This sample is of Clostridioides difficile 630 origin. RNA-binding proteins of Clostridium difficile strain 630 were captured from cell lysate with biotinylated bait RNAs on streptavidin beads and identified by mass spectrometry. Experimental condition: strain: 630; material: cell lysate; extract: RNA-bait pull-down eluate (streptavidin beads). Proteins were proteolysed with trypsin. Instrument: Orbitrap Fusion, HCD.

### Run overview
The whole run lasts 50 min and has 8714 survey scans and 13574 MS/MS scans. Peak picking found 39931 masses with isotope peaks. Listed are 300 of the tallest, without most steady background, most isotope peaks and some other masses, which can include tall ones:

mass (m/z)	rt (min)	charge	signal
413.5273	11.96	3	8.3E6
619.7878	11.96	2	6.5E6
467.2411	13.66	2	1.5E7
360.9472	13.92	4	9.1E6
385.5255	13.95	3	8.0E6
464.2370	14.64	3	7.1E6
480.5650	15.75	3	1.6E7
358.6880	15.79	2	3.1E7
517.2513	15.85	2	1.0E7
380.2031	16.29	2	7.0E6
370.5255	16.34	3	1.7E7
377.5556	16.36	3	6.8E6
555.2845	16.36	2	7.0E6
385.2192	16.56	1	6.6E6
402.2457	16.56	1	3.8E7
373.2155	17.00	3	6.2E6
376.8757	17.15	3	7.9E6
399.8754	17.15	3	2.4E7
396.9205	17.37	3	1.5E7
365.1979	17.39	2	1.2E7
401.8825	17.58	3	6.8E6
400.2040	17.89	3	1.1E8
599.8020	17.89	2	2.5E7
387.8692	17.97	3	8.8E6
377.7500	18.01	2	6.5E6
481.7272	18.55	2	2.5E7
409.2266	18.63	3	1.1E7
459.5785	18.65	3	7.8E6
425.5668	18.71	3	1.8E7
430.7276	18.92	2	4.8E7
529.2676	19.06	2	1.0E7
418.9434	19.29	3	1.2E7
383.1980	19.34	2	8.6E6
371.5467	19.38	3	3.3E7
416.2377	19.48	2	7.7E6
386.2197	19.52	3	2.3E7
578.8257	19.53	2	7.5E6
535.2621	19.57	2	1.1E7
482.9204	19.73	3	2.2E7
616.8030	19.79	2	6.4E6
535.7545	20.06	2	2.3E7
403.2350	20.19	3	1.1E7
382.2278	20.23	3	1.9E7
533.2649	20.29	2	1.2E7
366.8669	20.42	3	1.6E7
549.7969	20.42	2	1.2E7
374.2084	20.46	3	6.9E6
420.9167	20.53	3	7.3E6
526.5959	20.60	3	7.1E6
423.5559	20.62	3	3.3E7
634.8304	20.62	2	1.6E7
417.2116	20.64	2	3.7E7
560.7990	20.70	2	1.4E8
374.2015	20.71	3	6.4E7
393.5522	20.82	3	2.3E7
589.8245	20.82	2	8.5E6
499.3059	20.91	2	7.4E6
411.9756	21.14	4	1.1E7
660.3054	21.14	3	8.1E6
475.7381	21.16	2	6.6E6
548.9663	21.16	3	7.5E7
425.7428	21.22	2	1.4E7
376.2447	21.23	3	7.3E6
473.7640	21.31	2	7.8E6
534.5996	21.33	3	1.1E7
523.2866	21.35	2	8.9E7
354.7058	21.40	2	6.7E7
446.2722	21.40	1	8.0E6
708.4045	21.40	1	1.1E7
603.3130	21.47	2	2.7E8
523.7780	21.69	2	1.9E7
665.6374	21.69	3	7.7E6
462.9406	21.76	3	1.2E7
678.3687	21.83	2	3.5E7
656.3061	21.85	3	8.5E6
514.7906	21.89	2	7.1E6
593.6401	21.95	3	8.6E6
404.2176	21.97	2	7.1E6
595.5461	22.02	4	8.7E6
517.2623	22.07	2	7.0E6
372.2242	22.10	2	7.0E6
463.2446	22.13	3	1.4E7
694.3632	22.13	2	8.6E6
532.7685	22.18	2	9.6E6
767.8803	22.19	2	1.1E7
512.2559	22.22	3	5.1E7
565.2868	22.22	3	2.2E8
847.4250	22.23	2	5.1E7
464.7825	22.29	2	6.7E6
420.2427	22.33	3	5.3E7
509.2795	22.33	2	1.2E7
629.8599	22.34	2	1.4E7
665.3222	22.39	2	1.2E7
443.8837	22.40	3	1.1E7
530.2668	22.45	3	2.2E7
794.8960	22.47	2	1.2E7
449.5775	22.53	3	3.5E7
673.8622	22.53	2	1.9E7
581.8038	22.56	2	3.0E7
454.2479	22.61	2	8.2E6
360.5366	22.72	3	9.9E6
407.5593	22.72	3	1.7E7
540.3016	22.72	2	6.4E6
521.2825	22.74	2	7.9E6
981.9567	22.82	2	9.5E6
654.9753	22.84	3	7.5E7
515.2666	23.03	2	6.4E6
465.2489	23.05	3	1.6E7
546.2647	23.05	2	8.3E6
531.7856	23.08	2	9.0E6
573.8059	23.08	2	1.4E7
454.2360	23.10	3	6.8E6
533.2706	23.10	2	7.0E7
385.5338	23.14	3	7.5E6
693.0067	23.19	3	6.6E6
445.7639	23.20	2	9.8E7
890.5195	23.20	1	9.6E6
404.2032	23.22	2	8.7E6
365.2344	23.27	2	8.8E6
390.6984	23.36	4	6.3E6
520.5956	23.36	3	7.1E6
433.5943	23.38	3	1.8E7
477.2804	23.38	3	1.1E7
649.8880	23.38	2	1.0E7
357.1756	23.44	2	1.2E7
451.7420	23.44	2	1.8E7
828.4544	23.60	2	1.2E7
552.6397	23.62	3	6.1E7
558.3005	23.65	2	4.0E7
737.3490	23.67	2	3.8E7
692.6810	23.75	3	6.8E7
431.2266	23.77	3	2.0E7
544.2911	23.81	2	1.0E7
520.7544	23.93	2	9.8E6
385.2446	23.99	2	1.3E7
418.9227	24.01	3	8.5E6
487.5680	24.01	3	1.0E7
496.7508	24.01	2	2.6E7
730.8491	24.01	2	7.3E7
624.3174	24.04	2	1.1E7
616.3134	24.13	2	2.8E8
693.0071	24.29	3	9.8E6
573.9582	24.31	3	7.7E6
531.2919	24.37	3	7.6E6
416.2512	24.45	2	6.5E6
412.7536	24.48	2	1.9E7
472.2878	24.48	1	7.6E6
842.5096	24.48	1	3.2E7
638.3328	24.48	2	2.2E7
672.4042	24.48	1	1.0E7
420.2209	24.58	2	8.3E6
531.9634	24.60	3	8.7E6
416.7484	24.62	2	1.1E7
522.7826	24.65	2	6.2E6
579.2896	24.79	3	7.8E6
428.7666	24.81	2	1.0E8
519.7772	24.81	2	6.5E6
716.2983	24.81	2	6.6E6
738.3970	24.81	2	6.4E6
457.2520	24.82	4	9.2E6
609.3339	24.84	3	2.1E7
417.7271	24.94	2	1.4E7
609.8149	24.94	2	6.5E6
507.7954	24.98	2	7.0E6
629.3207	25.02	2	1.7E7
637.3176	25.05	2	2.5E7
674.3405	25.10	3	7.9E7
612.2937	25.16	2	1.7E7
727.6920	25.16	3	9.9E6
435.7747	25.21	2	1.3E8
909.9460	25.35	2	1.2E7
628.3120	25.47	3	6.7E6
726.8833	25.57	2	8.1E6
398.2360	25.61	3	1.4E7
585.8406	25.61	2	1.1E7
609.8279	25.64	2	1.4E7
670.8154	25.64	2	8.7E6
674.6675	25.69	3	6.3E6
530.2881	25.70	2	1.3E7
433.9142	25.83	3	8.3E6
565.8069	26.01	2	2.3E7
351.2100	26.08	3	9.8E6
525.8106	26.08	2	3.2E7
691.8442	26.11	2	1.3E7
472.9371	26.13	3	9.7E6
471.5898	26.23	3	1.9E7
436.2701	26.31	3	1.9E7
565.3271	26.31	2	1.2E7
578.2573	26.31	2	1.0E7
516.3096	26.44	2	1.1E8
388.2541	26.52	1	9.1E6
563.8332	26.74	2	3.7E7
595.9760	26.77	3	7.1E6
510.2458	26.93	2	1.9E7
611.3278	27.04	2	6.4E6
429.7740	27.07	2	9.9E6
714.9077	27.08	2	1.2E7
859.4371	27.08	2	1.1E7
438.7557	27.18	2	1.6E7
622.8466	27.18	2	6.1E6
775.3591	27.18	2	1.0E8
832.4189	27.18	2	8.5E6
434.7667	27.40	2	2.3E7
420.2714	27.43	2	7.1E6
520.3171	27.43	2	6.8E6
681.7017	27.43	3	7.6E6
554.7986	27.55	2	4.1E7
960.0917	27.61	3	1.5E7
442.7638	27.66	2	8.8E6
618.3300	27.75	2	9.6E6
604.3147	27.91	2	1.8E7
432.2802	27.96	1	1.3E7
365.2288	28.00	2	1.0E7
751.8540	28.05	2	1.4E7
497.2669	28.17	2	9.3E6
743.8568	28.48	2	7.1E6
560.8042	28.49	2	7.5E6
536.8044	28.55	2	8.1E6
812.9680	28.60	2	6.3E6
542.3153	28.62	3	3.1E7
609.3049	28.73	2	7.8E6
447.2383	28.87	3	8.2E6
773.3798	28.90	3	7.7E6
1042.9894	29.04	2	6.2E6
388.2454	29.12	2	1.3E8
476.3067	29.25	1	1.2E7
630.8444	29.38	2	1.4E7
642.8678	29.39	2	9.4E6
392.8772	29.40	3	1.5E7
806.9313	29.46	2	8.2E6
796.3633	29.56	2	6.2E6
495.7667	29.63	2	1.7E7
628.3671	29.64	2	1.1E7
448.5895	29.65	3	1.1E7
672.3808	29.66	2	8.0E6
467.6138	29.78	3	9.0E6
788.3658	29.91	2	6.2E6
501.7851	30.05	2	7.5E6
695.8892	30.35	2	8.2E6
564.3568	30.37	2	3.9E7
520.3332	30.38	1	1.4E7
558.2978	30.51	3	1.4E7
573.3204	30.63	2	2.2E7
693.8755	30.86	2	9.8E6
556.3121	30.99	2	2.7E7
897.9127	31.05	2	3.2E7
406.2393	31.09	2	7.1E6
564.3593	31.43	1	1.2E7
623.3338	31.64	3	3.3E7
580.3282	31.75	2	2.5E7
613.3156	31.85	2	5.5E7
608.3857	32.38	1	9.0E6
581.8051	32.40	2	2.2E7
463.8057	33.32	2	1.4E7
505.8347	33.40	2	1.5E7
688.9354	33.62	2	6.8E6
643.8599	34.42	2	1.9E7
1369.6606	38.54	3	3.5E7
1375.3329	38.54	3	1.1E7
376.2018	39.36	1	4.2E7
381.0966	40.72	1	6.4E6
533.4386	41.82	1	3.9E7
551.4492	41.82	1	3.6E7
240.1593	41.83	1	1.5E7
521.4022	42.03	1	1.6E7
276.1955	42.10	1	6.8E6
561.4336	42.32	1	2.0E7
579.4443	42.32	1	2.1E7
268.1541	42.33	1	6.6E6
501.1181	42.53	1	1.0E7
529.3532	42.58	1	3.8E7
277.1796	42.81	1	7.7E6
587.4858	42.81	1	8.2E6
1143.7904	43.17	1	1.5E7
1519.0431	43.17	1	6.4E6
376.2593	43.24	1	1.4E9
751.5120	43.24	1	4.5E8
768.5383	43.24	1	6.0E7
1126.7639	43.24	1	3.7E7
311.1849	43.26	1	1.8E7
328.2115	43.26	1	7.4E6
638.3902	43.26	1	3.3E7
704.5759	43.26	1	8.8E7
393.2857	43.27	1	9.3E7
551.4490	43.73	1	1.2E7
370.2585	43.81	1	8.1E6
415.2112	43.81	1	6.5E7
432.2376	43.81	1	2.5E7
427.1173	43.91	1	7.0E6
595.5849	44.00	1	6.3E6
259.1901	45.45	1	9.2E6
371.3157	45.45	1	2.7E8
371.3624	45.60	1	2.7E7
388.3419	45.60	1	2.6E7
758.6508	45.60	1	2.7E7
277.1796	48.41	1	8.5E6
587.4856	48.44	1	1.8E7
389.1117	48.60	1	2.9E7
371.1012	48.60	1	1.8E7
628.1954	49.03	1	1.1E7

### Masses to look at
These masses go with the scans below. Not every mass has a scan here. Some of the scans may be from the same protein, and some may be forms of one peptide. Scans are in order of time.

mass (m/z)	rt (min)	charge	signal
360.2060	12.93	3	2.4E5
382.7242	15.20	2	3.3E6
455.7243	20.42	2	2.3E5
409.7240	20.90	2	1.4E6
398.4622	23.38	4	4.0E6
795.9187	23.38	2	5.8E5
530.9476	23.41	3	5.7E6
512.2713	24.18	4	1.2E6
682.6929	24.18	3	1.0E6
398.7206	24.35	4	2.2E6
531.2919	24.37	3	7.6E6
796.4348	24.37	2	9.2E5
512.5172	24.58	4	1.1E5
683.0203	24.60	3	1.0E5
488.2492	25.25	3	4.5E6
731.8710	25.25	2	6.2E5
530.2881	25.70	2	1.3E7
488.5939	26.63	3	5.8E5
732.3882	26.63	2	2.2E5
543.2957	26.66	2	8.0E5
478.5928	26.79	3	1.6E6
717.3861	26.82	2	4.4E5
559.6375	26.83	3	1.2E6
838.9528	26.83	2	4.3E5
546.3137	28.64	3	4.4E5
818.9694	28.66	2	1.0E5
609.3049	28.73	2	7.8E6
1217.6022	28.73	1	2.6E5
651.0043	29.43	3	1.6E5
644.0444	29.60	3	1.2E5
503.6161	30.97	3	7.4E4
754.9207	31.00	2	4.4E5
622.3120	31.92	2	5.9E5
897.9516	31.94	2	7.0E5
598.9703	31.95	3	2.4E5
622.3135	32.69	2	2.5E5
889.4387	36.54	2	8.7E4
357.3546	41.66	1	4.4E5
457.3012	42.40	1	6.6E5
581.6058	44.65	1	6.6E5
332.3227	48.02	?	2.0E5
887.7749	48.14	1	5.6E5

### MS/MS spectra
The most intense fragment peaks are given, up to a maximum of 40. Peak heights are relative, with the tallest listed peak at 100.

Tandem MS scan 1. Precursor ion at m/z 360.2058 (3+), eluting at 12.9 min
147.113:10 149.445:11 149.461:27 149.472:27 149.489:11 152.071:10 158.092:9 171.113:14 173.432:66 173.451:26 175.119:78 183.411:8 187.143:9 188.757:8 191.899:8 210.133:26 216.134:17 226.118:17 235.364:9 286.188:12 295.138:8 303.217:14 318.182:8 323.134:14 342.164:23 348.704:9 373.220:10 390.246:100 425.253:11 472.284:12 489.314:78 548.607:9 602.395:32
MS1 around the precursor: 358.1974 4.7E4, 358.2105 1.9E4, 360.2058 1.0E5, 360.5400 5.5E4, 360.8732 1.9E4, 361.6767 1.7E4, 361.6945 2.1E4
Assignment: M[Oxidation]SNKIVSKR, probability 0.95
Matched peaks: y1-NH3 = 158.092 | y1 = 175.119 | int(SK) = 216.134 | y2-NH3 = 286.188 | y2 = 303.217 | y3-NH3 = 373.220 | y3 = 390.246 | y4-NH3 = 472.284 | y4 = 489.314 | y5 = 602.395

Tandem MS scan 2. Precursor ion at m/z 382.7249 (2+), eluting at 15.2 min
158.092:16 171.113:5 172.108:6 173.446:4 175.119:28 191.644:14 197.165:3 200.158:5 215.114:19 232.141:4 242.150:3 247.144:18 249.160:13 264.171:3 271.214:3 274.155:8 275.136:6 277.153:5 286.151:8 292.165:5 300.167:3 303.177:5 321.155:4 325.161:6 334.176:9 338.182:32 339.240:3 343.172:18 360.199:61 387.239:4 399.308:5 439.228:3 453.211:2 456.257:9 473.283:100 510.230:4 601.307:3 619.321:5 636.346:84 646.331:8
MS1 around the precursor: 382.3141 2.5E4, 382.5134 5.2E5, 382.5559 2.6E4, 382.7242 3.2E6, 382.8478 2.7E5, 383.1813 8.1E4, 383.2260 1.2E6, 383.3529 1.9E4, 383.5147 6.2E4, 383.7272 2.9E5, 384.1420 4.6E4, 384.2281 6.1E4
Assignment: KYIGAGR, probability 0.99
Matched peaks: y1-NH3 = 158.092 | int(IG) = 171.113 | y1 = 175.119 | y2-NH3 = 215.114 | y2 = 232.141 | int(IGA) = 242.150 | int(YI-CO) = 249.160 | a2 = 264.171 | b2-H2O = 274.155 | b2-NH3 = 275.136 | int(YI) = 277.153 | y3-NH3 = 286.151 | b2 = 292.165 | y3 = 303.177 | int(YIG) = 334.176 | y4-NH3 = 343.172 | y4 = 360.199 | b3-H2O = 387.239 | y5-NH3 = 456.257 | y5 = 473.283 | y6-NH3 = 619.321 | y6 = 636.346

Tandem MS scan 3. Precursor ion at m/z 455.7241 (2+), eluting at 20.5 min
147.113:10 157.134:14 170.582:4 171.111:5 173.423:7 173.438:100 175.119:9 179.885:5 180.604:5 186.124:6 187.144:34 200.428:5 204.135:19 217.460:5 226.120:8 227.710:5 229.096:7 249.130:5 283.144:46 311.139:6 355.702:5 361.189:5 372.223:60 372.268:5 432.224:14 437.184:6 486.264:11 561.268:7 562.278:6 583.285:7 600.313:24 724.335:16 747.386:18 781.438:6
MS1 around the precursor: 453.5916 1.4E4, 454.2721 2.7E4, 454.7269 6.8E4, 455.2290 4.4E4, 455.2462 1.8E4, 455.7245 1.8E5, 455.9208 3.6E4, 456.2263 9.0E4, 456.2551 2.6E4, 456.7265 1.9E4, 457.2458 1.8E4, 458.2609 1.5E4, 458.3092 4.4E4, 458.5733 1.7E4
Assignment: YFNNPAGK, probability 0.99
Matched peaks: y1 = 147.113 | y2-H2O = 186.124 | y2 = 204.135 | int(PAG) = 226.120 | int(NN) = 229.096 | a2 = 283.144 | b2 = 311.139 | y4 = 372.223 | y5 = 486.264 | y6-NH3 = 583.285 | y6 = 600.313 | y7 = 747.386

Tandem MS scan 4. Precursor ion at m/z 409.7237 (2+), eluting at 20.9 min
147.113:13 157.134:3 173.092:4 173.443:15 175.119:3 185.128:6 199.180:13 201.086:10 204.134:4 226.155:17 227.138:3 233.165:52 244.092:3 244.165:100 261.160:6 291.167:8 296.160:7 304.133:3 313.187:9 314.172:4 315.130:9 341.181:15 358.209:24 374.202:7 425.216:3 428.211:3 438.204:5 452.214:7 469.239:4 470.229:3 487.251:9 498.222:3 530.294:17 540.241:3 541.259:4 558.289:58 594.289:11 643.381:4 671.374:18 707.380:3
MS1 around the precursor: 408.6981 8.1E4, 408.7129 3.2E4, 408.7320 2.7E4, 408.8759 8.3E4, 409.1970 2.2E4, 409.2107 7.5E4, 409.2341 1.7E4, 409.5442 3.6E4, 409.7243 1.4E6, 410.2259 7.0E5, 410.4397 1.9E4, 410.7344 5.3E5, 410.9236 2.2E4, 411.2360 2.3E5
Assignment: FLAENPK, probability 0.99
Matched peaks: y1 = 147.113 | int(LA-CO) = 157.134 | int(AE-CO) = 173.092 | int(LA) = 185.128 | int(AE) = 201.086 | y2-H2O = 226.155 | y2-NH3 = 227.138 | a2 = 233.165 | int(EN) = 244.092 | y2 = 244.165 | b2 = 261.160 | int(LAE-H2O) = 296.160 | int(LAE) = 314.172 | int(AEN) = 315.130 | y3-NH3 = 341.181 | y3 = 358.209 | int(LAEN) = 428.211 | y4-H2O = 469.239 | y4-NH3 = 470.229 | y4 = 487.251 | y5-NH3 = 541.259 | y5 = 558.289 | y6 = 671.374

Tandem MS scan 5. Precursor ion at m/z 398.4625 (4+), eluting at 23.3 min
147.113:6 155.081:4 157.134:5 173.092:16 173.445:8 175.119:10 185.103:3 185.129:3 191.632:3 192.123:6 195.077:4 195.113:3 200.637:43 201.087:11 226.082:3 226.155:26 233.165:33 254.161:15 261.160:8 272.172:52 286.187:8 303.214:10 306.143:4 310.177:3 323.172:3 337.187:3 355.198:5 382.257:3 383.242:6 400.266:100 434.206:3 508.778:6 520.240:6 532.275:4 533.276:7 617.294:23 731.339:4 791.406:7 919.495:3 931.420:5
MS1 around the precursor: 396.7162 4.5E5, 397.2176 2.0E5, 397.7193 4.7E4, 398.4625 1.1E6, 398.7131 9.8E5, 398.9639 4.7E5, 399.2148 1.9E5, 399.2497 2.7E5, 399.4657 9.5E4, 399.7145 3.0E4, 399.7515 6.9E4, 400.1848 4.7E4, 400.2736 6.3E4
Assignment: FLAENPKEFDPRK, probability 0.99
Matched peaks: y1 = 147.113 | int(LA-CO) = 157.134 | int(AE-CO) = 173.092 | int(LA) = 185.129 | y3-NH3²⁺ = 192.123 | y3²⁺ = 200.637 | int(AE) = 201.087 | int(PK) = 226.155 | a2 = 233.165 | int(PR) = 254.161 | b2 = 261.160 | y2-NH3 = 286.187 | y2 = 303.214 | y5-NH3²⁺ = 323.172 | int(PKE-H2O) = 337.187 | int(PKE) = 355.198 | y3-H2O = 382.257 | y3-NH3 = 383.242 | y3 = 400.266 | y8²⁺ = 508.778 | int(KEFD) = 520.240 | int(PKEFD) = 617.294 | y6 = 791.406 | y7 = 919.495

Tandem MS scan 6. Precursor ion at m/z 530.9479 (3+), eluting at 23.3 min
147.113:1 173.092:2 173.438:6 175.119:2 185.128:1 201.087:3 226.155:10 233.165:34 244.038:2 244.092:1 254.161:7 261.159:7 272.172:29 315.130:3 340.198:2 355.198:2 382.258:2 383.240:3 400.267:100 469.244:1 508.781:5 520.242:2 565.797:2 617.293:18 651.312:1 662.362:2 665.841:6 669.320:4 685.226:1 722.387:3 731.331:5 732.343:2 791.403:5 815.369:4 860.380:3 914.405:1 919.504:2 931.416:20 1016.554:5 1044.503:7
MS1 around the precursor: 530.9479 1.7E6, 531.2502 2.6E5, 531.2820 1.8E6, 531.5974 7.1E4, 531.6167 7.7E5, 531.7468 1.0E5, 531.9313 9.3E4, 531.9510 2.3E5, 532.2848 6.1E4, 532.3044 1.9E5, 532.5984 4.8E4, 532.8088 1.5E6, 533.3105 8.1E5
The same neutral mass as scan 5, in a different charge state and at about the same time. Recurring here: scan 5's b2, y1, y3, y6, y7 and y8²⁺.
Assignment: FLAENPKEFDPRK, probability 0.99
Matched peaks: y1 = 147.113 | int(AE-CO) = 173.092 | int(LA) = 185.128 | int(AE) = 201.087 | int(PK) = 226.155 | a2 = 233.165 | int(EN) = 244.092 | int(PR) = 254.161 | b2 = 261.159 | int(AEN) = 315.130 | int(NPK) = 340.198 | int(PKE) = 355.198 | y3-H2O = 382.258 | y3-NH3 = 383.240 | y3 = 400.267 | int(ENPK) = 469.244 | y8²⁺ = 508.781 | int(KEFD) = 520.242 | y9²⁺ = 565.797 | int(PKEFD) = 617.293 | y5 = 662.362 | y11²⁺ = 665.841 | y12²⁺ = 722.387 | y6 = 791.403 | y7 = 919.504 | y8 = 1016.554

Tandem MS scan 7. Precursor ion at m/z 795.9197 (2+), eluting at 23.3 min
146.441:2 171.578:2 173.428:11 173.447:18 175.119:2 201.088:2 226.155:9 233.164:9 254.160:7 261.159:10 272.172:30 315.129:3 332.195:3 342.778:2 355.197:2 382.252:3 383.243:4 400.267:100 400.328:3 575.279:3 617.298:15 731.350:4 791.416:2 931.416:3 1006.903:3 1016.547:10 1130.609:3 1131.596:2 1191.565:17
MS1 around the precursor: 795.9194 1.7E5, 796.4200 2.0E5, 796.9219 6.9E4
The same neutral mass as scan 6, at another charge and at about the same time. The peaks in common include that scan's b2, y3, y6 and y8.
Assignment: FLAENPKEFDPRK, probability 0.99
Matched peaks: int(AE) = 201.088 | int(PK) = 226.155 | a2 = 233.164 | int(PR) = 254.160 | b2 = 261.159 | int(AEN) = 315.129 | b3 = 332.195 | int(PKE) = 355.197 | y3-NH3 = 383.243 | y3 = 400.267 | b5 = 575.279 | y6 = 791.416 | y8 = 1016.547 | y9 = 1130.609 | b10 = 1191.565

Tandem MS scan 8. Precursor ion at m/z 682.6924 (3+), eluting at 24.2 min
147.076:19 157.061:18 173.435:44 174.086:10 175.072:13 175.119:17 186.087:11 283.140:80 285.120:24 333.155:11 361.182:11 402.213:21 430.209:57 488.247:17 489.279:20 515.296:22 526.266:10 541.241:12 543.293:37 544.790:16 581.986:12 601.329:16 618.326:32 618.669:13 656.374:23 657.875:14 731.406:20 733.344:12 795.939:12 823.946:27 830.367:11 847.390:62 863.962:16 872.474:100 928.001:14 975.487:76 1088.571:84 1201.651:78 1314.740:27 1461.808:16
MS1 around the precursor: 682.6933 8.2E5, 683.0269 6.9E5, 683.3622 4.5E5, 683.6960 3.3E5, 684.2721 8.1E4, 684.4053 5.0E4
Assignment: SSQPGQFIIIKNDEKGER, probability 0.99
Matched peaks: a2 = 147.076 | b2-H2O = 157.061 | b2 = 175.072 | y1 = 175.119 | int(GQ) = 186.087 | int(QPG) = 283.140 | b3-H2O = 285.120 | int(GQF) = 333.155 | y3 = 361.182 | int(PGQF) = 430.209 | y8²⁺ = 488.247 | y4 = 489.279 | int(PGQFI) = 543.293 | y9²⁺ = 544.790 | y15³⁺ = 581.986 | y10²⁺ = 601.329 | y5 = 618.326 | int(PGQFII) = 656.374 | y11²⁺ = 657.875 | y12²⁺ = 731.406 | y6 = 733.344 | y14²⁺ = 823.946 | y7-NH3 = 830.367 | y7 = 847.390 | y15-NH3²⁺ = 863.962 | y15²⁺ = 872.474 | y8 = 975.487 | y9 = 1088.571 | y10 = 1201.651 | y11 = 1314.740 | y12 = 1461.808

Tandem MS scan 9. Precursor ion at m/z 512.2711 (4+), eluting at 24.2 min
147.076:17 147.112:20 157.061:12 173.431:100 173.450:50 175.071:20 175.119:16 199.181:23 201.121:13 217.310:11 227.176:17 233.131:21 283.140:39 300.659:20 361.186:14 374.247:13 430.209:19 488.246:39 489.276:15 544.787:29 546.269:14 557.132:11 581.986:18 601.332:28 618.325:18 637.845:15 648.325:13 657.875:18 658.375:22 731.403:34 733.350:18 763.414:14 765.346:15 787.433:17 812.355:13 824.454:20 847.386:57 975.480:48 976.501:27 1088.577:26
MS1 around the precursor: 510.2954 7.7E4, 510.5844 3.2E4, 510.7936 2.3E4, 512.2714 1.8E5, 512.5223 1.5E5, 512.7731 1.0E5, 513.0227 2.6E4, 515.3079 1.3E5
The same neutral mass as scan 8, in a different charge state and at about the same time. Recurring here: that scan's y8, y8²⁺, y9, y9²⁺, y10²⁺, y11²⁺, y12²⁺ and y15³⁺.
Assignment: SSQPGQFIIIKNDEKGER, probability 0.99
Matched peaks: a2 = 147.076 | b2-H2O = 157.061 | b2 = 175.071 | y1 = 175.119 | int(II-CO) = 199.181 | int(II) = 227.176 | y7³⁺ = 283.140 | y5-H2O²⁺ = 300.659 | y3 = 361.186 | int(FII) = 374.247 | int(PGQF) = 430.209 | y8²⁺ = 488.246 | y4 = 489.276 | y9²⁺ = 544.787 | y15³⁺ = 581.986 | y10²⁺ = 601.332 | y5 = 618.325 | y11²⁺ = 657.875 | y11²⁺ isotope = 658.375 | y12²⁺ = 731.403 | y6 = 733.350 | y7 = 847.386 | y8 = 975.480 | y9 = 1088.577

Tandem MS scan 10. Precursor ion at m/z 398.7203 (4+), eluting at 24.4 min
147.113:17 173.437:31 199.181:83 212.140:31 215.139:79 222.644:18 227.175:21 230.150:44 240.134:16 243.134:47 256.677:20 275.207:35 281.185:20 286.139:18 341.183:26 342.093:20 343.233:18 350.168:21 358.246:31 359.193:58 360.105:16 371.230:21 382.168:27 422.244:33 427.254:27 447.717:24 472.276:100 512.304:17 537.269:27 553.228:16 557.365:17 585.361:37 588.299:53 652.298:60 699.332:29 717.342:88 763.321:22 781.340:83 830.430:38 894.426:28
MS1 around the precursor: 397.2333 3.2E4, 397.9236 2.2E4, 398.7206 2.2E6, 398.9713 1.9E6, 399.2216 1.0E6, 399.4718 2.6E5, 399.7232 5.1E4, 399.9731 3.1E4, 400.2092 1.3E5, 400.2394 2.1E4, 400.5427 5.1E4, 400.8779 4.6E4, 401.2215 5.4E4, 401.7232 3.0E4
Assignment: TKELIILEDDM[Oxidation]KK, probability 0.99
Matched peaks: y1 = 147.113 | int(LI-CO) = 199.181 | b2-H2O = 212.140 | int(EL-CO) = 215.139 | int(LI) = 227.175 | b2 = 230.150 | int(EL) = 243.134 | y2 = 275.207 | b3-H2O = 341.183 | int(EDD-H2O) = 342.093 | y3-CH4SO = 358.246 | b3 = 359.193 | int(EDD) = 360.105 | int(KEL) = 371.230 | y6-H2O²⁺ = 382.168 | y3 = 422.244 | y7²⁺ = 447.717 | b4 = 472.276 | y4 = 537.269 | a5 = 557.365 | b5 = 585.361 | y5-CH4SO = 588.299 | y5 = 652.298 | y6-CH4SO = 717.342 | y6 = 781.340 | y7-CH4SO = 830.430 | y7 = 894.426

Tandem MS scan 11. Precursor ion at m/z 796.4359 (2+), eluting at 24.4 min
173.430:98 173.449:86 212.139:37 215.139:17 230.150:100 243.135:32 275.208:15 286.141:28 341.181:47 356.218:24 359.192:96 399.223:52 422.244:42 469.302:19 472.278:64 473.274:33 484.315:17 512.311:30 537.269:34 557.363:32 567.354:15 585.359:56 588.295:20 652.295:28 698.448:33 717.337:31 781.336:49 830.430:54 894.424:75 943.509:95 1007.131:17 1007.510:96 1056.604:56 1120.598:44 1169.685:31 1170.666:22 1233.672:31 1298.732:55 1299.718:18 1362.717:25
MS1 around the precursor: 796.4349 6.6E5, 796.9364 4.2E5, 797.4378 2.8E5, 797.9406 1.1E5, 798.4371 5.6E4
The same neutral mass as scan 10, at another charge and at about the same time. Recurring here: that scan's b4, b5, y2, y3, y4, y5, y6 and y7.
Assignment: TKELIILEDDM[Oxidation]KK, probability 0.99
Matched peaks: b2-H2O = 212.139 | int(EL-CO) = 215.139 | b2 = 230.150 | int(EL) = 243.135 | y2 = 275.208 | b3-H2O = 341.181 | int(ELI) = 356.218 | b3 = 359.192 | y3 = 422.244 | int(ELII) = 469.302 | b4 = 472.278 | y4-CH4SO = 473.274 | int(KELI) = 484.315 | y4 = 537.269 | a5 = 557.363 | b5-H2O = 567.354 | b5 = 585.359 | y5-CH4SO = 588.295 | y5 = 652.295 | b6 = 698.448 | y6-CH4SO = 717.337 | y6 = 781.336 | y7-CH4SO = 830.430 | y7 = 894.424 | y8-CH4SO = 943.509 | y8 = 1007.510 | y9 = 1120.598 | y10-CH4SO = 1169.685 | y10 = 1233.672 | y11 = 1362.717

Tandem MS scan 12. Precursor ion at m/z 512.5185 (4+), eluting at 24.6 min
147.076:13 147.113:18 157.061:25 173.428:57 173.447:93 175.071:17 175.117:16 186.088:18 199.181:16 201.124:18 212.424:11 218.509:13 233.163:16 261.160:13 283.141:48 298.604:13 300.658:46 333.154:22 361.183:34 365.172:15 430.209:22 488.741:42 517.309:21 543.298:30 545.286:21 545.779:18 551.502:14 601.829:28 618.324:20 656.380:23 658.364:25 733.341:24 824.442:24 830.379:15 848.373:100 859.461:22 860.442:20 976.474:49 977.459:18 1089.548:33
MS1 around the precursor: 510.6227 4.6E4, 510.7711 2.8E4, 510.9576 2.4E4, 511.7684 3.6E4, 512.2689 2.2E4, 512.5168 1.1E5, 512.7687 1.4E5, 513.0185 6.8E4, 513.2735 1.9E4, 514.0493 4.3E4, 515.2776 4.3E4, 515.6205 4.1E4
Against scan 8, this peptide measures about 0.99 Da heavier. Shared peaks include that scan's b2, y1, y3, y5 and y6. Moved by the same mass, divided by the ion's charge: that scan's y7 to 848.373, y8 to 976.474, y8²⁺ to 488.741, y9 to 1089.548, y9²⁺ to 545.286.
Assignment: SSQPGQFIIIKN[Deamidated]DEKGER, probability 0.99
Matched peaks: a2 = 147.076 | b2-H2O = 157.061 | b2 = 175.071 | y1 = 175.117 | int(GQ) = 186.088 | int(FI-CO) = 233.163 | int(FI) = 261.160 | int(QPG) = 283.141 | y5-H2O²⁺ = 300.658 | int(GQF) = 333.154 | y3 = 361.183 | int(PGQF) = 430.209 | y8²⁺ = 488.741 | y9²⁺ = 545.286 | y10²⁺ = 601.829 | y5 = 618.324 | int(PGQFII) = 656.380 | y11²⁺ = 658.364 | y6 = 733.341 | y14²⁺ = 824.442 | y7-H2O = 830.379 | y7 = 848.373 | y8 = 976.474 | y9 = 1089.548

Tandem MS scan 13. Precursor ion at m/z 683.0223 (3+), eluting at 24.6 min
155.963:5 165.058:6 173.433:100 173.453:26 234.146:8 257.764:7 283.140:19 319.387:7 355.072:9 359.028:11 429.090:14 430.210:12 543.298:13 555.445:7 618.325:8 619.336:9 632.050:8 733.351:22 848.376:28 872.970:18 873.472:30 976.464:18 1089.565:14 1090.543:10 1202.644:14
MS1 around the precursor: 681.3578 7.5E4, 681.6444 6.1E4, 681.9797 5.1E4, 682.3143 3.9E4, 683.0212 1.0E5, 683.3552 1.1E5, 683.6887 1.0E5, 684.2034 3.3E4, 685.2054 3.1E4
Same neutral mass as scan 12, at another charge and at about the same time. Shared peaks include that scan's y5, y6, y7, y8 and y9.
Assignment: SSQPGQFIIIKN[Deamidated]DEKGER, probability 0.90
Matched peaks: int(QPG) = 283.140 | int(PGQF) = 430.210 | int(PGQFI) = 543.298 | y5 = 618.325 | y6 = 733.351 | y7 = 848.376 | y15²⁺ = 872.970 | y15²⁺ isotope = 873.472 | y8 = 976.464 | y9 = 1089.565 | y10 = 1202.644

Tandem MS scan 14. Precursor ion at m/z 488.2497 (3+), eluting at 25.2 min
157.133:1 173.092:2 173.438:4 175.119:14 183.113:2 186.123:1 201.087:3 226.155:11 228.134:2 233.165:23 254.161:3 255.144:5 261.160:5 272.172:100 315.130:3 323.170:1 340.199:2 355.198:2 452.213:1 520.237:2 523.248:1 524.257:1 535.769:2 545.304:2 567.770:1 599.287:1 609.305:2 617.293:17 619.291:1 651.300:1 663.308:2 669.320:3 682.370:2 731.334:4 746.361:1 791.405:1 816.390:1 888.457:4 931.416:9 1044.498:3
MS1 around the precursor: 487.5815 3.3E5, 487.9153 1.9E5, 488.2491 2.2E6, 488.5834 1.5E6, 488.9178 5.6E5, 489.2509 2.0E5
Relative to scan 5, this peptide measures about 128.09 Da lighter. Shared peaks include scan 5's b2. Shifted by that mass: that scan's y2 to 175.119 (y1 here), y3 to 272.172 (y2 here), y6 to 663.308 (y5 here), y7 to 791.405 (y6 here).
Assignment: FLAENPKEFDPR, probability 0.99
Matched peaks: int(AE-CO) = 173.092 | y1 = 175.119 | int(AE) = 201.087 | int(PK) = 226.155 | a2 = 233.165 | y2-H2O = 254.161 | y2-NH3 = 255.144 | b2 = 261.160 | y2 = 272.172 | int(AEN) = 315.130 | int(NPK) = 340.199 | int(PKE) = 355.198 | int(KEFD) = 520.237 | int(PKEFD) = 617.293 | y5 = 663.308 | y6 = 791.405 | y7 = 888.457

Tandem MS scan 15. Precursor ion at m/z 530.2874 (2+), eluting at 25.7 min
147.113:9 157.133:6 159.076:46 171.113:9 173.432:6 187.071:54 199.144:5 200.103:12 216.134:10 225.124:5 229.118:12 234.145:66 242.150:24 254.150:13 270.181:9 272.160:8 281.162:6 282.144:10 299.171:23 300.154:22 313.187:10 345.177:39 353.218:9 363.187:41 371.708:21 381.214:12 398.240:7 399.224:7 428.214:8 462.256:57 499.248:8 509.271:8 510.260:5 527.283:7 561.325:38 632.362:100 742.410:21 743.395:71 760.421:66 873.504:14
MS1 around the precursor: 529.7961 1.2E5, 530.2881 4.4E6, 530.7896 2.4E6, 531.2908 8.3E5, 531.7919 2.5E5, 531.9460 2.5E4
Assignment: DAIQAVVESK, probability 0.99
Matched peaks: y1 = 147.113 | a2 = 159.076 | int(AV) = 171.113 | b2 = 187.071 | int(VV) = 199.144 | int(QA) = 200.103 | y2-H2O = 216.134 | int(VE) = 229.118 | y2 = 234.145 | int(IQ) = 242.150 | int(AVV) = 270.181 | a3 = 272.160 | b3-H2O = 282.144 | int(QAV) = 299.171 | b3 = 300.154 | int(AIQ) = 313.187 | y3-H2O = 345.177 | y3 = 363.187 | y7-H2O²⁺ = 371.708 | int(QAVV) = 398.240 | int(AVVE) = 399.224 | b4 = 428.214 | y4 = 462.256 | b5 = 499.248 | y5 = 561.325 | y6 = 632.362 | y7-H2O = 742.410 | y7-NH3 = 743.395 | y7 = 760.421 | y8 = 873.504

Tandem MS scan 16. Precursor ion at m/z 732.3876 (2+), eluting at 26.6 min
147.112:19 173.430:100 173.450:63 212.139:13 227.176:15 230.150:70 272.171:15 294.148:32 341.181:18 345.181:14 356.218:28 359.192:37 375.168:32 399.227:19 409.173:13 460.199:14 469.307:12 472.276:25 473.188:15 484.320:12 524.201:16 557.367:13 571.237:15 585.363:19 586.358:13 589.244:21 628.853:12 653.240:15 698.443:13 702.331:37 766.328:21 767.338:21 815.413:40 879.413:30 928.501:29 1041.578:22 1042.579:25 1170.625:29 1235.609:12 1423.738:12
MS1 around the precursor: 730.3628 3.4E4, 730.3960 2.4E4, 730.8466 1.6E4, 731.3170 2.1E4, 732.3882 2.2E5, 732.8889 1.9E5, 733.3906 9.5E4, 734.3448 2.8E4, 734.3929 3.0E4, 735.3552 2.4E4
Relative to scan 10, the neutral mass is about 128.09 Da lighter. Recurring here: that scan's b2, b3, b4, b5 and y1. Moved by the same mass: that scan's y3 to 294.148 (y2 here), y4 to 409.173 (y3 here), y5 to 524.201 (y4 here), y6 to 653.240 (y5 here), y7 to 766.328 (y6 here).
Assignment: TKELIILEDDM[Oxidation]K, probability 0.99
Matched peaks: y1 = 147.112 | b2-H2O = 212.139 | b2 = 230.150 | y2 = 294.148 | b3-H2O = 341.181 | int(ELI) = 356.218 | b3 = 359.192 | y3 = 409.173 | b4 = 472.276 | int(LEDD) = 473.188 | y4 = 524.201 | a5 = 557.367 | b5 = 585.363 | y5-CH4SO = 589.244 | y5 = 653.240 | b6 = 698.443 | y6-CH4SO = 702.331 | y6 = 766.328 | y7-CH4SO = 815.413 | y7 = 879.413 | y8-CH4SO = 928.501 | y9-CH4SO = 1041.578 | y9-CH4SO isotope = 1042.579 | b10 = 1170.625

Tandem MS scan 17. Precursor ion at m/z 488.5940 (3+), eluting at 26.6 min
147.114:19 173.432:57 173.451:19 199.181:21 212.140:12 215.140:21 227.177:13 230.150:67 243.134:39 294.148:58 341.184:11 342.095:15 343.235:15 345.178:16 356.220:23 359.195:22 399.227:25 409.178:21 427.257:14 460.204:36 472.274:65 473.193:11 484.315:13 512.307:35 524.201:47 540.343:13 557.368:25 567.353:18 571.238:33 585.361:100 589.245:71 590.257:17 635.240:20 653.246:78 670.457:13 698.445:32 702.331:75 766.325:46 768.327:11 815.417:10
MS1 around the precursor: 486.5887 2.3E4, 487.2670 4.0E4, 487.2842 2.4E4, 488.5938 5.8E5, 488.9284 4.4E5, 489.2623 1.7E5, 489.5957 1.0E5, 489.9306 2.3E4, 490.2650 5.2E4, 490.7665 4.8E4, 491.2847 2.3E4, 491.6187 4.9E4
The same neutral mass as scan 16, in a different charge state and at about the same time. The peaks in common include scan 16's b5, b6, y1, y2, y3, y4, y5 and y6.
Assignment: TKELIILEDDM[Oxidation]K, probability 0.99
Matched peaks: y1 = 147.114 | int(LI-CO) = 199.181 | b2-H2O = 212.140 | int(EL-CO) = 215.140 | int(LI) = 227.177 | b2 = 230.150 | int(EL) = 243.134 | y2 = 294.148 | b3-H2O = 341.184 | y3-CH4SO = 345.178 | int(ELI) = 356.220 | b3 = 359.195 | y3 = 409.178 | y4-CH4SO = 460.204 | b4 = 472.274 | int(KELI) = 484.315 | y4 = 524.201 | a5 = 557.368 | b5-H2O = 567.353 | b5 = 585.361 | y5-CH4SO = 589.245 | y5-H2O = 635.240 | y5 = 653.246 | b6 = 698.445 | y6-CH4SO = 702.331 | y6 = 766.325 | y7-CH4SO = 815.417

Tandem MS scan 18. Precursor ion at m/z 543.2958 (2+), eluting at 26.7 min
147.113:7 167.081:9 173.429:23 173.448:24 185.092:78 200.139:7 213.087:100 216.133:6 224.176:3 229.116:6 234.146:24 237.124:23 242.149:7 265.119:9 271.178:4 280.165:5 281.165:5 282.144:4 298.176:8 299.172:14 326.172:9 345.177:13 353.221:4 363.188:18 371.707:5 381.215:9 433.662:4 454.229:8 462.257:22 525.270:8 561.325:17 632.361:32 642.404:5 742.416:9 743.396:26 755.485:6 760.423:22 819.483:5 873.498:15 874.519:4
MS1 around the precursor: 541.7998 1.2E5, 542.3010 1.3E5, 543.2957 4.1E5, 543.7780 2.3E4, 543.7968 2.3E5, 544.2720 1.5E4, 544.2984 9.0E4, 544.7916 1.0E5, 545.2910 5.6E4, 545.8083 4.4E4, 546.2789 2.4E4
Against scan 15, the neutral mass is about 26.02 Da heavier. Shared peaks include that scan's y1, y2, y3, y4, y5, y6, y7 and y8. Moved by the same mass: scan 15's b2 to 213.087, b3 to 326.172, b4 to 454.229, b5 to 525.270.
Assignment: [Delta:H(2)C(2)]-DAIQAVVESK, probability 0.90
Matched peaks: y1 = 147.113 | a2 = 185.092 | b2 = 213.087 | y2-H2O = 216.133 | y2 = 234.146 | int(IQ) = 242.149 | y5²⁺ = 281.165 | a3 = 298.176 | int(QAV) = 299.172 | b3 = 326.172 | y3-H2O = 345.177 | y3 = 363.188 | y7-H2O²⁺ = 371.707 | b4 = 454.229 | y4 = 462.257 | b5 = 525.270 | y5 = 561.325 | y6 = 632.361 | y7-H2O = 742.416 | y7-NH3 = 743.396 | y7 = 760.423 | y8 = 873.498

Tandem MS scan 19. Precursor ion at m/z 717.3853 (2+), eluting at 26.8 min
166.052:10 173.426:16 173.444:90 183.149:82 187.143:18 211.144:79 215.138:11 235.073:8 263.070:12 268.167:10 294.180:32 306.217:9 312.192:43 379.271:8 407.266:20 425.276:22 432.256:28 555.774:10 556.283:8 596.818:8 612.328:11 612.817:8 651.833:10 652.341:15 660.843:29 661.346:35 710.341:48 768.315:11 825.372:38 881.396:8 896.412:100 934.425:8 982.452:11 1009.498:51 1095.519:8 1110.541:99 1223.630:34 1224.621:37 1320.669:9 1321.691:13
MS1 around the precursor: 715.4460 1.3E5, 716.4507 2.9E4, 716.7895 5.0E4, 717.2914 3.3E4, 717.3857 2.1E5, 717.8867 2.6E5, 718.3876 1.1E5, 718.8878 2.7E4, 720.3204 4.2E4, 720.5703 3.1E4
Assignment: IPLTIADYDREK, probability 0.99
Matched peaks: a2 = 183.149 | int(LT-CO) = 187.143 | b2 = 211.144 | int(LT) = 215.138 | int(PLT-H2O) = 294.180 | b3-H2O = 306.217 | int(PLT) = 312.192 | b4-H2O = 407.266 | b4 = 425.276 | y3 = 432.256 | y9²⁺ = 555.774 | y11-H2O²⁺ = 651.833 | y11-H2O²⁺ isotope = 652.341 | y11²⁺ = 660.843 | y11²⁺ isotope = 661.346 | y5 = 710.341 | y6 = 825.372 | y7 = 896.412 | y8 = 1009.498 | y9 = 1110.541 | y10 = 1223.630 | y11 = 1320.669

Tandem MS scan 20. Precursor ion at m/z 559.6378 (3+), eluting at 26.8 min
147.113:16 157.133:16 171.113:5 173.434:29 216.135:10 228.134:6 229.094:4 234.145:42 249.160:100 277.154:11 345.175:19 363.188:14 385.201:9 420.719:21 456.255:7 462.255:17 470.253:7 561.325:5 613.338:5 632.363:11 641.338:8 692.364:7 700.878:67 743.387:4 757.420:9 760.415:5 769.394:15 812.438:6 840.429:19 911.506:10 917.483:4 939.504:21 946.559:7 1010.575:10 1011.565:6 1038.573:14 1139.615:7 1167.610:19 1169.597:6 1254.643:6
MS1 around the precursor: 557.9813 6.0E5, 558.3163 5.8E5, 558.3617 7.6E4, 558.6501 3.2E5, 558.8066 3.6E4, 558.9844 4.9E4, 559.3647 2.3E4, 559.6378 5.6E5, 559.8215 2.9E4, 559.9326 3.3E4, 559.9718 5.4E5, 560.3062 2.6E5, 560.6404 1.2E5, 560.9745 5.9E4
Compared with scan 15, this peptide measures about 617.33 Da heavier. Shared peaks include that scan's y1, y2, y3, y4, y5, y6 and y7. Shifted by that mass: that scan's b3 to 917.483 (b9 here).
Assignment: YIGAGRDAIQAVVESK, probability 0.99
Matched peaks: y1 = 147.113 | int(IG) = 171.113 | y2-H2O = 216.135 | y2 = 234.145 | a2 = 249.160 | b2 = 277.154 | y3-H2O = 345.175 | y3 = 363.188 | int(RDAI) = 456.255 | y4 = 462.255 | y5 = 561.325 | y6 = 632.363 | y14-NH3²⁺ = 692.364 | y14²⁺ = 700.878 | y7-NH3 = 743.387 | y15²⁺ = 757.420 | y7 = 760.415 | b9 = 917.483

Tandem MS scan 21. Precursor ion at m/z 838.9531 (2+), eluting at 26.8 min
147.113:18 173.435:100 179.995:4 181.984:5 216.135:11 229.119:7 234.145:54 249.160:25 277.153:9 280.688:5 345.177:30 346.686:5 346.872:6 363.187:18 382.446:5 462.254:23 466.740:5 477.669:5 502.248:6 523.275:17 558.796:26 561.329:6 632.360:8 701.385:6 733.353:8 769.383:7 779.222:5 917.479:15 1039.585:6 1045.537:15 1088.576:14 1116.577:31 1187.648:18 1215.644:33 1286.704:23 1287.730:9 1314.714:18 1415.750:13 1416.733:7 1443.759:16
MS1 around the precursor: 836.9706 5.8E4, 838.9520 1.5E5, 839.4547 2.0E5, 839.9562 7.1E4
Same neutral mass as scan 20, at another charge and at about the same time. Recurring here: that scan's b2, b9, y1, y2, y3, y4, y5 and y6.
Assignment: YIGAGRDAIQAVVESK, probability 0.99
Matched peaks: y1 = 147.113 | y2-H2O = 216.135 | int(VE) = 229.119 | y2 = 234.145 | a2 = 249.160 | b2 = 277.153 | y3-H2O = 345.177 | y3 = 363.187 | y4 = 462.254 | b10²⁺ = 523.275 | b11²⁺ = 558.796 | y5 = 561.329 | y6 = 632.360 | b7 = 733.353 | b9 = 917.479 | b10 = 1045.537 | a11 = 1088.576 | b11 = 1116.577 | a12 = 1187.648 | b12 = 1215.644 | b13 = 1314.714 | b14 = 1443.759

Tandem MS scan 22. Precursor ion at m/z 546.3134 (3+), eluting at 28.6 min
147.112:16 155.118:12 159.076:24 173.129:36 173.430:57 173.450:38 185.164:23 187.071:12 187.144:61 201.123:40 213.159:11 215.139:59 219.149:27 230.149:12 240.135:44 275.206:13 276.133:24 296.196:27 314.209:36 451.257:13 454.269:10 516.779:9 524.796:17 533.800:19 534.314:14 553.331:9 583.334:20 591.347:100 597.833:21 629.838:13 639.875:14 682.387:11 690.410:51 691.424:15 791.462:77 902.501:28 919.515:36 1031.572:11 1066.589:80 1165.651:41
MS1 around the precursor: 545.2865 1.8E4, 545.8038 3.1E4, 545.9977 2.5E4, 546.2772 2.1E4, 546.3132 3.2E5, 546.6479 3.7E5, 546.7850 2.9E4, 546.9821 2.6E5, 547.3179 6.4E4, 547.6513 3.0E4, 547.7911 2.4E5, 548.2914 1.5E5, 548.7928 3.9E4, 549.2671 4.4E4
Assignment: GTVTIVFQTVGASTKK, probability 0.99
Matched peaks: y1 = 147.112 | b2 = 159.076 | int(TV-CO) = 173.129 | int(IV-CO) = 185.164 | int(TI-CO) = 187.144 | int(TV) = 201.123 | int(IV) = 213.159 | int(TI) = 215.139 | a3 = 230.149 | b3-H2O = 240.135 | y2 = 275.206 | int(FQ) = 276.133 | int(VTI-H2O) = 296.196 | int(VTI) = 314.209 | y9-H2O²⁺ = 451.257 | b5-H2O = 454.269 | y10-H2O²⁺ = 524.796 | y10²⁺ = 533.800 | b6-H2O = 553.331 | y11²⁺ = 583.334 | y6 = 591.347 | y12²⁺ = 639.875 | y7 = 690.410 | y8 = 791.462 | y9-NH3 = 902.501 | y9 = 919.515 | y10 = 1066.589 | y11 = 1165.651

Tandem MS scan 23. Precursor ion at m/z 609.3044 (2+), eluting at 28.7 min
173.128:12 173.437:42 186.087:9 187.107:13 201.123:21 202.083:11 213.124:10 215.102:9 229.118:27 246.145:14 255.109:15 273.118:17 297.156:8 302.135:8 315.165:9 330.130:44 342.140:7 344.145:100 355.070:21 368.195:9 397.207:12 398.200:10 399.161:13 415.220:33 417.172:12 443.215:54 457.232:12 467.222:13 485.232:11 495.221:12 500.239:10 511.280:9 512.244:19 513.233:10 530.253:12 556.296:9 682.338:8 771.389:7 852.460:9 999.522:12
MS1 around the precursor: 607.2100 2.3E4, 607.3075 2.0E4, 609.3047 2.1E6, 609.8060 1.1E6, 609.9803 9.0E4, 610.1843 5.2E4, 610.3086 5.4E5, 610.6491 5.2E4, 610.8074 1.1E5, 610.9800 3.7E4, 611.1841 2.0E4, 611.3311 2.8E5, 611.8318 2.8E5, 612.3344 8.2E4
Assignment: IDDVLGSANSIN, probability 0.99
Matched peaks: a2 = 201.123 | b2 = 229.118 | y2 = 246.145 | int(SAN-H2O) = 255.109 | int(SAN) = 273.118 | y3-H2O = 315.165 | int(DDV) = 330.130 | b3 = 344.145 | a4 = 415.220 | b4 = 443.215 | b5 = 556.296 | b7-H2O = 682.338 | b8 = 771.389

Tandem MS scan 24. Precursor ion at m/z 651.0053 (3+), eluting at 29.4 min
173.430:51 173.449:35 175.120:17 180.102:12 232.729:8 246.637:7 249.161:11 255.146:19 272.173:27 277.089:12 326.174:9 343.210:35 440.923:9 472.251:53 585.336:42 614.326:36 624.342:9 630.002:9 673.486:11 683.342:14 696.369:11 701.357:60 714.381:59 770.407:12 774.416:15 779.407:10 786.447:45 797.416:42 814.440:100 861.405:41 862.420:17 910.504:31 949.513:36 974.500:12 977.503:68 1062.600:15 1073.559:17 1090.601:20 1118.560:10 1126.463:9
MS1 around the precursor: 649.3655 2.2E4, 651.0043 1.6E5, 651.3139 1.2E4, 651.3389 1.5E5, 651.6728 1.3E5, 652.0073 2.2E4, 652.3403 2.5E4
Assignment: RQLTDSIYLM[Oxidation]EIEAPR, probability 0.99
Matched peaks: y1 = 175.120 | y2-NH3 = 255.146 | y2 = 272.173 | y3 = 343.210 | y4 = 472.251 | y5 = 585.336 | b5 = 614.326 | b6-H2O = 683.342 | y6-H2O = 696.369 | b6 = 701.357 | y6 = 714.381 | a7 = 786.447 | b7-NH3 = 797.416 | b7 = 814.440 | y7 = 861.405 | y8-CH4SO = 910.504 | a8 = 949.513 | y8 = 974.500 | b8 = 977.503 | a9 = 1062.600 | b9-NH3 = 1073.559 | b9 = 1090.601

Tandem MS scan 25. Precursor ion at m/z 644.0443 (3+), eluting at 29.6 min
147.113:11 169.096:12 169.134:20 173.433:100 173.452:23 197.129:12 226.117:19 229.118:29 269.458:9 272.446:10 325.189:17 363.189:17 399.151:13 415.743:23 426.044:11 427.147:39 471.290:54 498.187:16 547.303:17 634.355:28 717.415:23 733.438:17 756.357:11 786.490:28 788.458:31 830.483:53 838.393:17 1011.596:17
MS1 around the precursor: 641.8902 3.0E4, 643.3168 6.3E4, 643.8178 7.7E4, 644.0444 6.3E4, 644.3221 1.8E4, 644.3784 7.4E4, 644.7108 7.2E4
Assignment: KILFVAGGVGSAPVYPQVK, probability 0.90
Matched peaks: y1 = 147.113 | b3-H2O²⁺ = 169.134 | int(PQV) = 325.189 | y7²⁺ = 415.743 | y4 = 471.290 | y5 = 634.355 | y6 = 733.438 | b8 = 786.490 | y7 = 830.483 | b11-H2O = 1011.596

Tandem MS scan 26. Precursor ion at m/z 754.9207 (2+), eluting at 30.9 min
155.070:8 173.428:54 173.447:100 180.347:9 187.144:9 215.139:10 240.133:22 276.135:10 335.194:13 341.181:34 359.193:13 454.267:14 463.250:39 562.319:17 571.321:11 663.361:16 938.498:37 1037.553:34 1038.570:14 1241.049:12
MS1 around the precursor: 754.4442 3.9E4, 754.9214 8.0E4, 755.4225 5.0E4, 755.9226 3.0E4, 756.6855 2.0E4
Relative to scan 22, this peptide measures about 128.09 Da lighter. Shifted by that mass: scan 22's y6 to 463.250 (y5 here), y7 to 562.319 (y6 here), y8 to 663.361 (y7 here), y10 to 938.498 (y9 here), y11 to 1037.553 (y10 here).
Assignment: GTVTIVFQTVGASTK, probability 0.99
Matched peaks: int(TI-CO) = 187.144 | int(TI) = 215.139 | b3-H2O = 240.133 | int(FQ) = 276.135 | y3 = 335.194 | b4-H2O = 341.181 | b4 = 359.193 | b5-H2O = 454.267 | y5 = 463.250 | y6 = 562.319 | y7 = 663.361 | y9 = 938.498 | y10 = 1037.553

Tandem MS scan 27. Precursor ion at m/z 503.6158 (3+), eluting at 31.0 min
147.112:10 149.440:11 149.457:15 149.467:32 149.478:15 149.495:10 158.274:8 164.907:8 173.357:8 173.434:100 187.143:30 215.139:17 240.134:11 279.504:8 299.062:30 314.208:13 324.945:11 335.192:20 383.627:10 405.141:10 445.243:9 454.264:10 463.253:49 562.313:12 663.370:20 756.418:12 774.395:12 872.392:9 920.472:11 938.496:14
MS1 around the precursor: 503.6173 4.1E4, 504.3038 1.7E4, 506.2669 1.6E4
The same neutral mass as scan 26, in a different charge state and at about the same time. The peaks in common include scan 26's y3, y5, y6, y7 and y9.
Assignment: GTVTIVFQTVGASTK, probability 0.90
Matched peaks: y1 = 147.112 | b3-H2O = 240.134 | int(VTI) = 314.208 | y3 = 335.192 | y5-H2O = 445.243 | b5-H2O = 454.264 | y5 = 463.253 | y6 = 562.313 | y7 = 663.370 | y8-NH3 = 774.395 | y9-H2O = 920.472 | y9 = 938.496

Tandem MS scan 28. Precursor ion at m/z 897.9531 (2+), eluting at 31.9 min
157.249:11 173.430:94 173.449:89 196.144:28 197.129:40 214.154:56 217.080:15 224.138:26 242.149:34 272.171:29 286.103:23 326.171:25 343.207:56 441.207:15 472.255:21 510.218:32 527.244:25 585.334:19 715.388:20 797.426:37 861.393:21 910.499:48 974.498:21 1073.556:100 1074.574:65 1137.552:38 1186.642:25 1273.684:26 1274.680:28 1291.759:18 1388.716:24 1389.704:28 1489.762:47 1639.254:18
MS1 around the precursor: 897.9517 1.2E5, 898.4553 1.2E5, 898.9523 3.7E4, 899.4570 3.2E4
Compared with scan 24, this peptide measures about 156.10 Da lighter. Shared peaks include that scan's y2, y3, y4, y5 and y8.
Assignment: QLTDSIYLM[Oxidation]EIEAPR, probability 0.99
Matched peaks: a2 = 214.154 | b2-H2O = 224.138 | b2 = 242.149 | y2 = 272.171 | b3-NH3 = 326.171 | y3 = 343.207 | y4 = 472.255 | b5-H2O = 527.244 | y5 = 585.334 | y8-CH4SO = 910.499 | y8 = 974.498 | y9-CH4SO = 1073.556 | y9 = 1137.552 | y10-CH4SO = 1186.642

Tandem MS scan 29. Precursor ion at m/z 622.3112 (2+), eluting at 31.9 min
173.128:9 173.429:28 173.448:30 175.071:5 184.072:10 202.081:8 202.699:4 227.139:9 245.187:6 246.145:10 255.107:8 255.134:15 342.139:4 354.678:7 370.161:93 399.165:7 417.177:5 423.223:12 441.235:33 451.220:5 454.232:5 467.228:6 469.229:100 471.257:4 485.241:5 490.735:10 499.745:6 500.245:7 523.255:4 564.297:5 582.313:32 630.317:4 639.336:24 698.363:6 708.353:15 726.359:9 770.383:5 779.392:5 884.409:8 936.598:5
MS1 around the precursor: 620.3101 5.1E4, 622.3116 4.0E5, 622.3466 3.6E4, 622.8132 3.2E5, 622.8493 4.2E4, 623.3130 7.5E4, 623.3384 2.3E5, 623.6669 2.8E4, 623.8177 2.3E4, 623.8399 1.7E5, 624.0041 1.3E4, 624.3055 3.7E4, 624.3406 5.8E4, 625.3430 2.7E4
Relative to scan 23, this peptide measures about 26.01 Da heavier. Recurring here: that scan's y2. Moved by the same mass: that scan's b2 to 255.134, b3 to 370.161, b4 to 469.229, b5 to 582.313.
Assignment: [Delta:H(2)C(2)]-IDDVLGSANSIN, probability 0.90
Matched peaks: int(NS-H2O) = 184.072 | int(NS) = 202.081 | a2 = 227.139 | y2 = 246.145 | b2 = 255.134 | b3 = 370.161 | a4 = 441.235 | b4-H2O = 451.220 | b4 = 469.229 | y5-H2O = 500.245 | b5-H2O = 564.297 | b5 = 582.313 | b6 = 639.336 | b7-H2O = 708.353 | b8-H2O = 779.392

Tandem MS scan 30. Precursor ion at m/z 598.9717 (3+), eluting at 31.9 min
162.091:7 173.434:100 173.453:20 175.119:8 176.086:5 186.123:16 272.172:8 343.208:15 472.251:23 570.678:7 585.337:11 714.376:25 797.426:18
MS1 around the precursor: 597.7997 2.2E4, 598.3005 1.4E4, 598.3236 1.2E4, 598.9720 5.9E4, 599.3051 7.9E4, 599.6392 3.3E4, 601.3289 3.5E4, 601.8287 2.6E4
Same neutral mass as scan 28, at another charge and at about the same time. The peaks in common include that scan's y2, y3, y4 and y5.
Assignment: QLTDSIYLM[Oxidation]EIEAPR, probability 0.90
Matched peaks: y1 = 175.119 | y2 = 272.172 | y3 = 343.208 | y4 = 472.251 | y5 = 585.337 | y6 = 714.376

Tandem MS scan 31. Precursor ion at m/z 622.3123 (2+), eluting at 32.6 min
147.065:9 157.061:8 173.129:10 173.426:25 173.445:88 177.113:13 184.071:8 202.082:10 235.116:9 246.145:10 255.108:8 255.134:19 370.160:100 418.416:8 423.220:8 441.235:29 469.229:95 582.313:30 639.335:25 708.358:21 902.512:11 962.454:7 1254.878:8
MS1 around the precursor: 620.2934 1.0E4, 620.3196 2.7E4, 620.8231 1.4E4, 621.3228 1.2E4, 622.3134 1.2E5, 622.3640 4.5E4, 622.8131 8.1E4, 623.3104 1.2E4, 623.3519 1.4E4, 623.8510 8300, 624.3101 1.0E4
Same precursor as scan 29. The peaks in common include scan 29's b2, b3, b4, b5, b6 and y2.
Assignment: [Delta:H(2)C(2)]-IDDVLGSANSIN, probability 0.90
Matched peaks: int(NS-H2O) = 184.071 | int(NS) = 202.082 | y2 = 246.145 | b2 = 255.134 | b3 = 370.160 | a4 = 441.235 | b4 = 469.229 | b5 = 582.313 | b6 = 639.335 | b7-H2O = 708.358

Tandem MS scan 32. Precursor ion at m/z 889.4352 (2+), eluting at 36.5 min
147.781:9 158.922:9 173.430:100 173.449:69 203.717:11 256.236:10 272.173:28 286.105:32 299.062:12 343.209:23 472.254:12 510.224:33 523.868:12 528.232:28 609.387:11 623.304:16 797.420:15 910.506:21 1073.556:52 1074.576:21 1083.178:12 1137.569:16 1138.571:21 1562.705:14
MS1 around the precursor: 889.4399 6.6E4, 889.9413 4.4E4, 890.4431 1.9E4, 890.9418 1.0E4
Compared with scan 28, the neutral mass is about 17.04 Da lighter. Shared peaks include scan 28's y2, y3, y4 and y9.
Assignment: [Gln->pyro-Glu]-QLTDSIYLM[Oxidation]EIEAPR, probability 0.90
Matched peaks: y2 = 272.173 | y3 = 343.209 | y4 = 472.254 | b5-H2O = 510.224 | b5 = 528.232 | b6-H2O = 623.304 | y7-CH4SO = 797.420 | y8-CH4SO = 910.506 | y9 = 1137.569 | y9 isotope = 1138.571

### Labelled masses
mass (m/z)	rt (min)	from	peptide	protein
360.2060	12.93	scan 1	M[Oxidation]SNKIVSKR	Ferredoxin--NADP(+) reductase subunit alpha (Q18C55)
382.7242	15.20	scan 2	KYIGAGR	fba
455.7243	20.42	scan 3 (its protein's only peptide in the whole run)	YFNNPAGK	Ribonuclease (Q18BL1) (rests on one peptide)
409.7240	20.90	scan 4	FLAENPK	fba
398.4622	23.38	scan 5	FLAENPKEFDPRK	fba
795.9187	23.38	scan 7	FLAENPKEFDPRK	fba
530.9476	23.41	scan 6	FLAENPKEFDPRK	fba
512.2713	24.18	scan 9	SSQPGQFIIIKNDEKGER	Ferredoxin--NADP(+) reductase subunit alpha (Q18C55)
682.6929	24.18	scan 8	SSQPGQFIIIKNDEKGER	Ferredoxin--NADP(+) reductase subunit alpha (Q18C55)
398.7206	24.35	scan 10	TKELIILEDDM[Oxidation]KK	Ferredoxin--NADP(+) reductase subunit alpha (Q18C55)
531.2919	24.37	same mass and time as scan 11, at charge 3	TKELIILEDDM[Oxidation]KK	Ferredoxin--NADP(+) reductase subunit alpha (Q18C55)
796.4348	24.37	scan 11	TKELIILEDDM[Oxidation]KK	Ferredoxin--NADP(+) reductase subunit alpha (Q18C55)
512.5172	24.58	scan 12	SSQPGQFIIIKN[Deamidated]DEKGER	Ferredoxin--NADP(+) reductase subunit alpha (Q18C55)
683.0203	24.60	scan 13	SSQPGQFIIIKN[Deamidated]DEKGER	Ferredoxin--NADP(+) reductase subunit alpha (Q18C55)
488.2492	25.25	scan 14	FLAENPKEFDPR	fba
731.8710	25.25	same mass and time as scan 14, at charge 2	FLAENPKEFDPR	fba
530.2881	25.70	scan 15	DAIQAVVESK	fba
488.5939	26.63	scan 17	TKELIILEDDM[Oxidation]K	Ferredoxin--NADP(+) reductase subunit alpha (Q18C55)
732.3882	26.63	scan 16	TKELIILEDDM[Oxidation]K	Ferredoxin--NADP(+) reductase subunit alpha (Q18C55)
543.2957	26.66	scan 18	[Delta:H(2)C(2)]-DAIQAVVESK	fba
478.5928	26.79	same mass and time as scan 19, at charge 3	IPLTIADYDREK	Ferredoxin--NADP(+) reductase subunit alpha (Q18C55)
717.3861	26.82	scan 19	IPLTIADYDREK	Ferredoxin--NADP(+) reductase subunit alpha (Q18C55)
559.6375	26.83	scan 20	YIGAGRDAIQAVVESK	fba
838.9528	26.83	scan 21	YIGAGRDAIQAVVESK	fba
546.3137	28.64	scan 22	GTVTIVFQTVGASTKK	Ferredoxin--NADP(+) reductase subunit alpha (Q18C55)
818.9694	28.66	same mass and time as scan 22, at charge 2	GTVTIVFQTVGASTKK	Ferredoxin--NADP(+) reductase subunit alpha (Q18C55)
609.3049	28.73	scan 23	IDDVLGSANSIN	fba
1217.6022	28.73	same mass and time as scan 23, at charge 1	IDDVLGSANSIN	fba
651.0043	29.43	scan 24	RQLTDSIYLM[Oxidation]EIEAPR	Ferredoxin--NADP(+) reductase subunit alpha (Q18C55)
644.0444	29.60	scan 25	KILFVAGGVGSAPVYPQVK	Ferredoxin--NADP(+) reductase subunit alpha (Q18C55)
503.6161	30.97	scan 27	GTVTIVFQTVGASTK	Ferredoxin--NADP(+) reductase subunit alpha (Q18C55)
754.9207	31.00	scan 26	GTVTIVFQTVGASTK	Ferredoxin--NADP(+) reductase subunit alpha (Q18C55)
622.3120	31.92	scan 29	[Delta:H(2)C(2)]-IDDVLGSANSIN	fba
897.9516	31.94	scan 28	QLTDSIYLM[Oxidation]EIEAPR	Ferredoxin--NADP(+) reductase subunit alpha (Q18C55)
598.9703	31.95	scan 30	QLTDSIYLM[Oxidation]EIEAPR	Ferredoxin--NADP(+) reductase subunit alpha (Q18C55)
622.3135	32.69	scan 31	[Delta:H(2)C(2)]-IDDVLGSANSIN	fba
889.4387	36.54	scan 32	[Gln->pyro-Glu]-QLTDSIYLM[Oxidation]EIEAPR	Ferredoxin--NADP(+) reductase subunit alpha (Q18C55)
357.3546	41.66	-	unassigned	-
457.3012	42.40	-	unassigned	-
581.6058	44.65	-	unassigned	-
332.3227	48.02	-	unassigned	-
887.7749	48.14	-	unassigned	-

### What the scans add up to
- Scans 1, 8, 9, 10, 11, 12, 13, 16, 17, 19, 22, 24, 25, 26, 27, 28, 30 and 32: 10 peptides of Ferredoxin--NADP(+) reductase subunit alpha (CD630_15360, Q18C55). These scans cover residues 1-24, 28-73, 108-126 and 143-155 of its 297 residues.
- Scans 2, 4, 5, 6, 7, 14, 15, 18, 20, 21, 23, 29 and 31: 7 peptides of Fructose-1,6-bisphosphate aldolase (fba, Q188J1). These scans cover residues 268-308 of its 308 residues.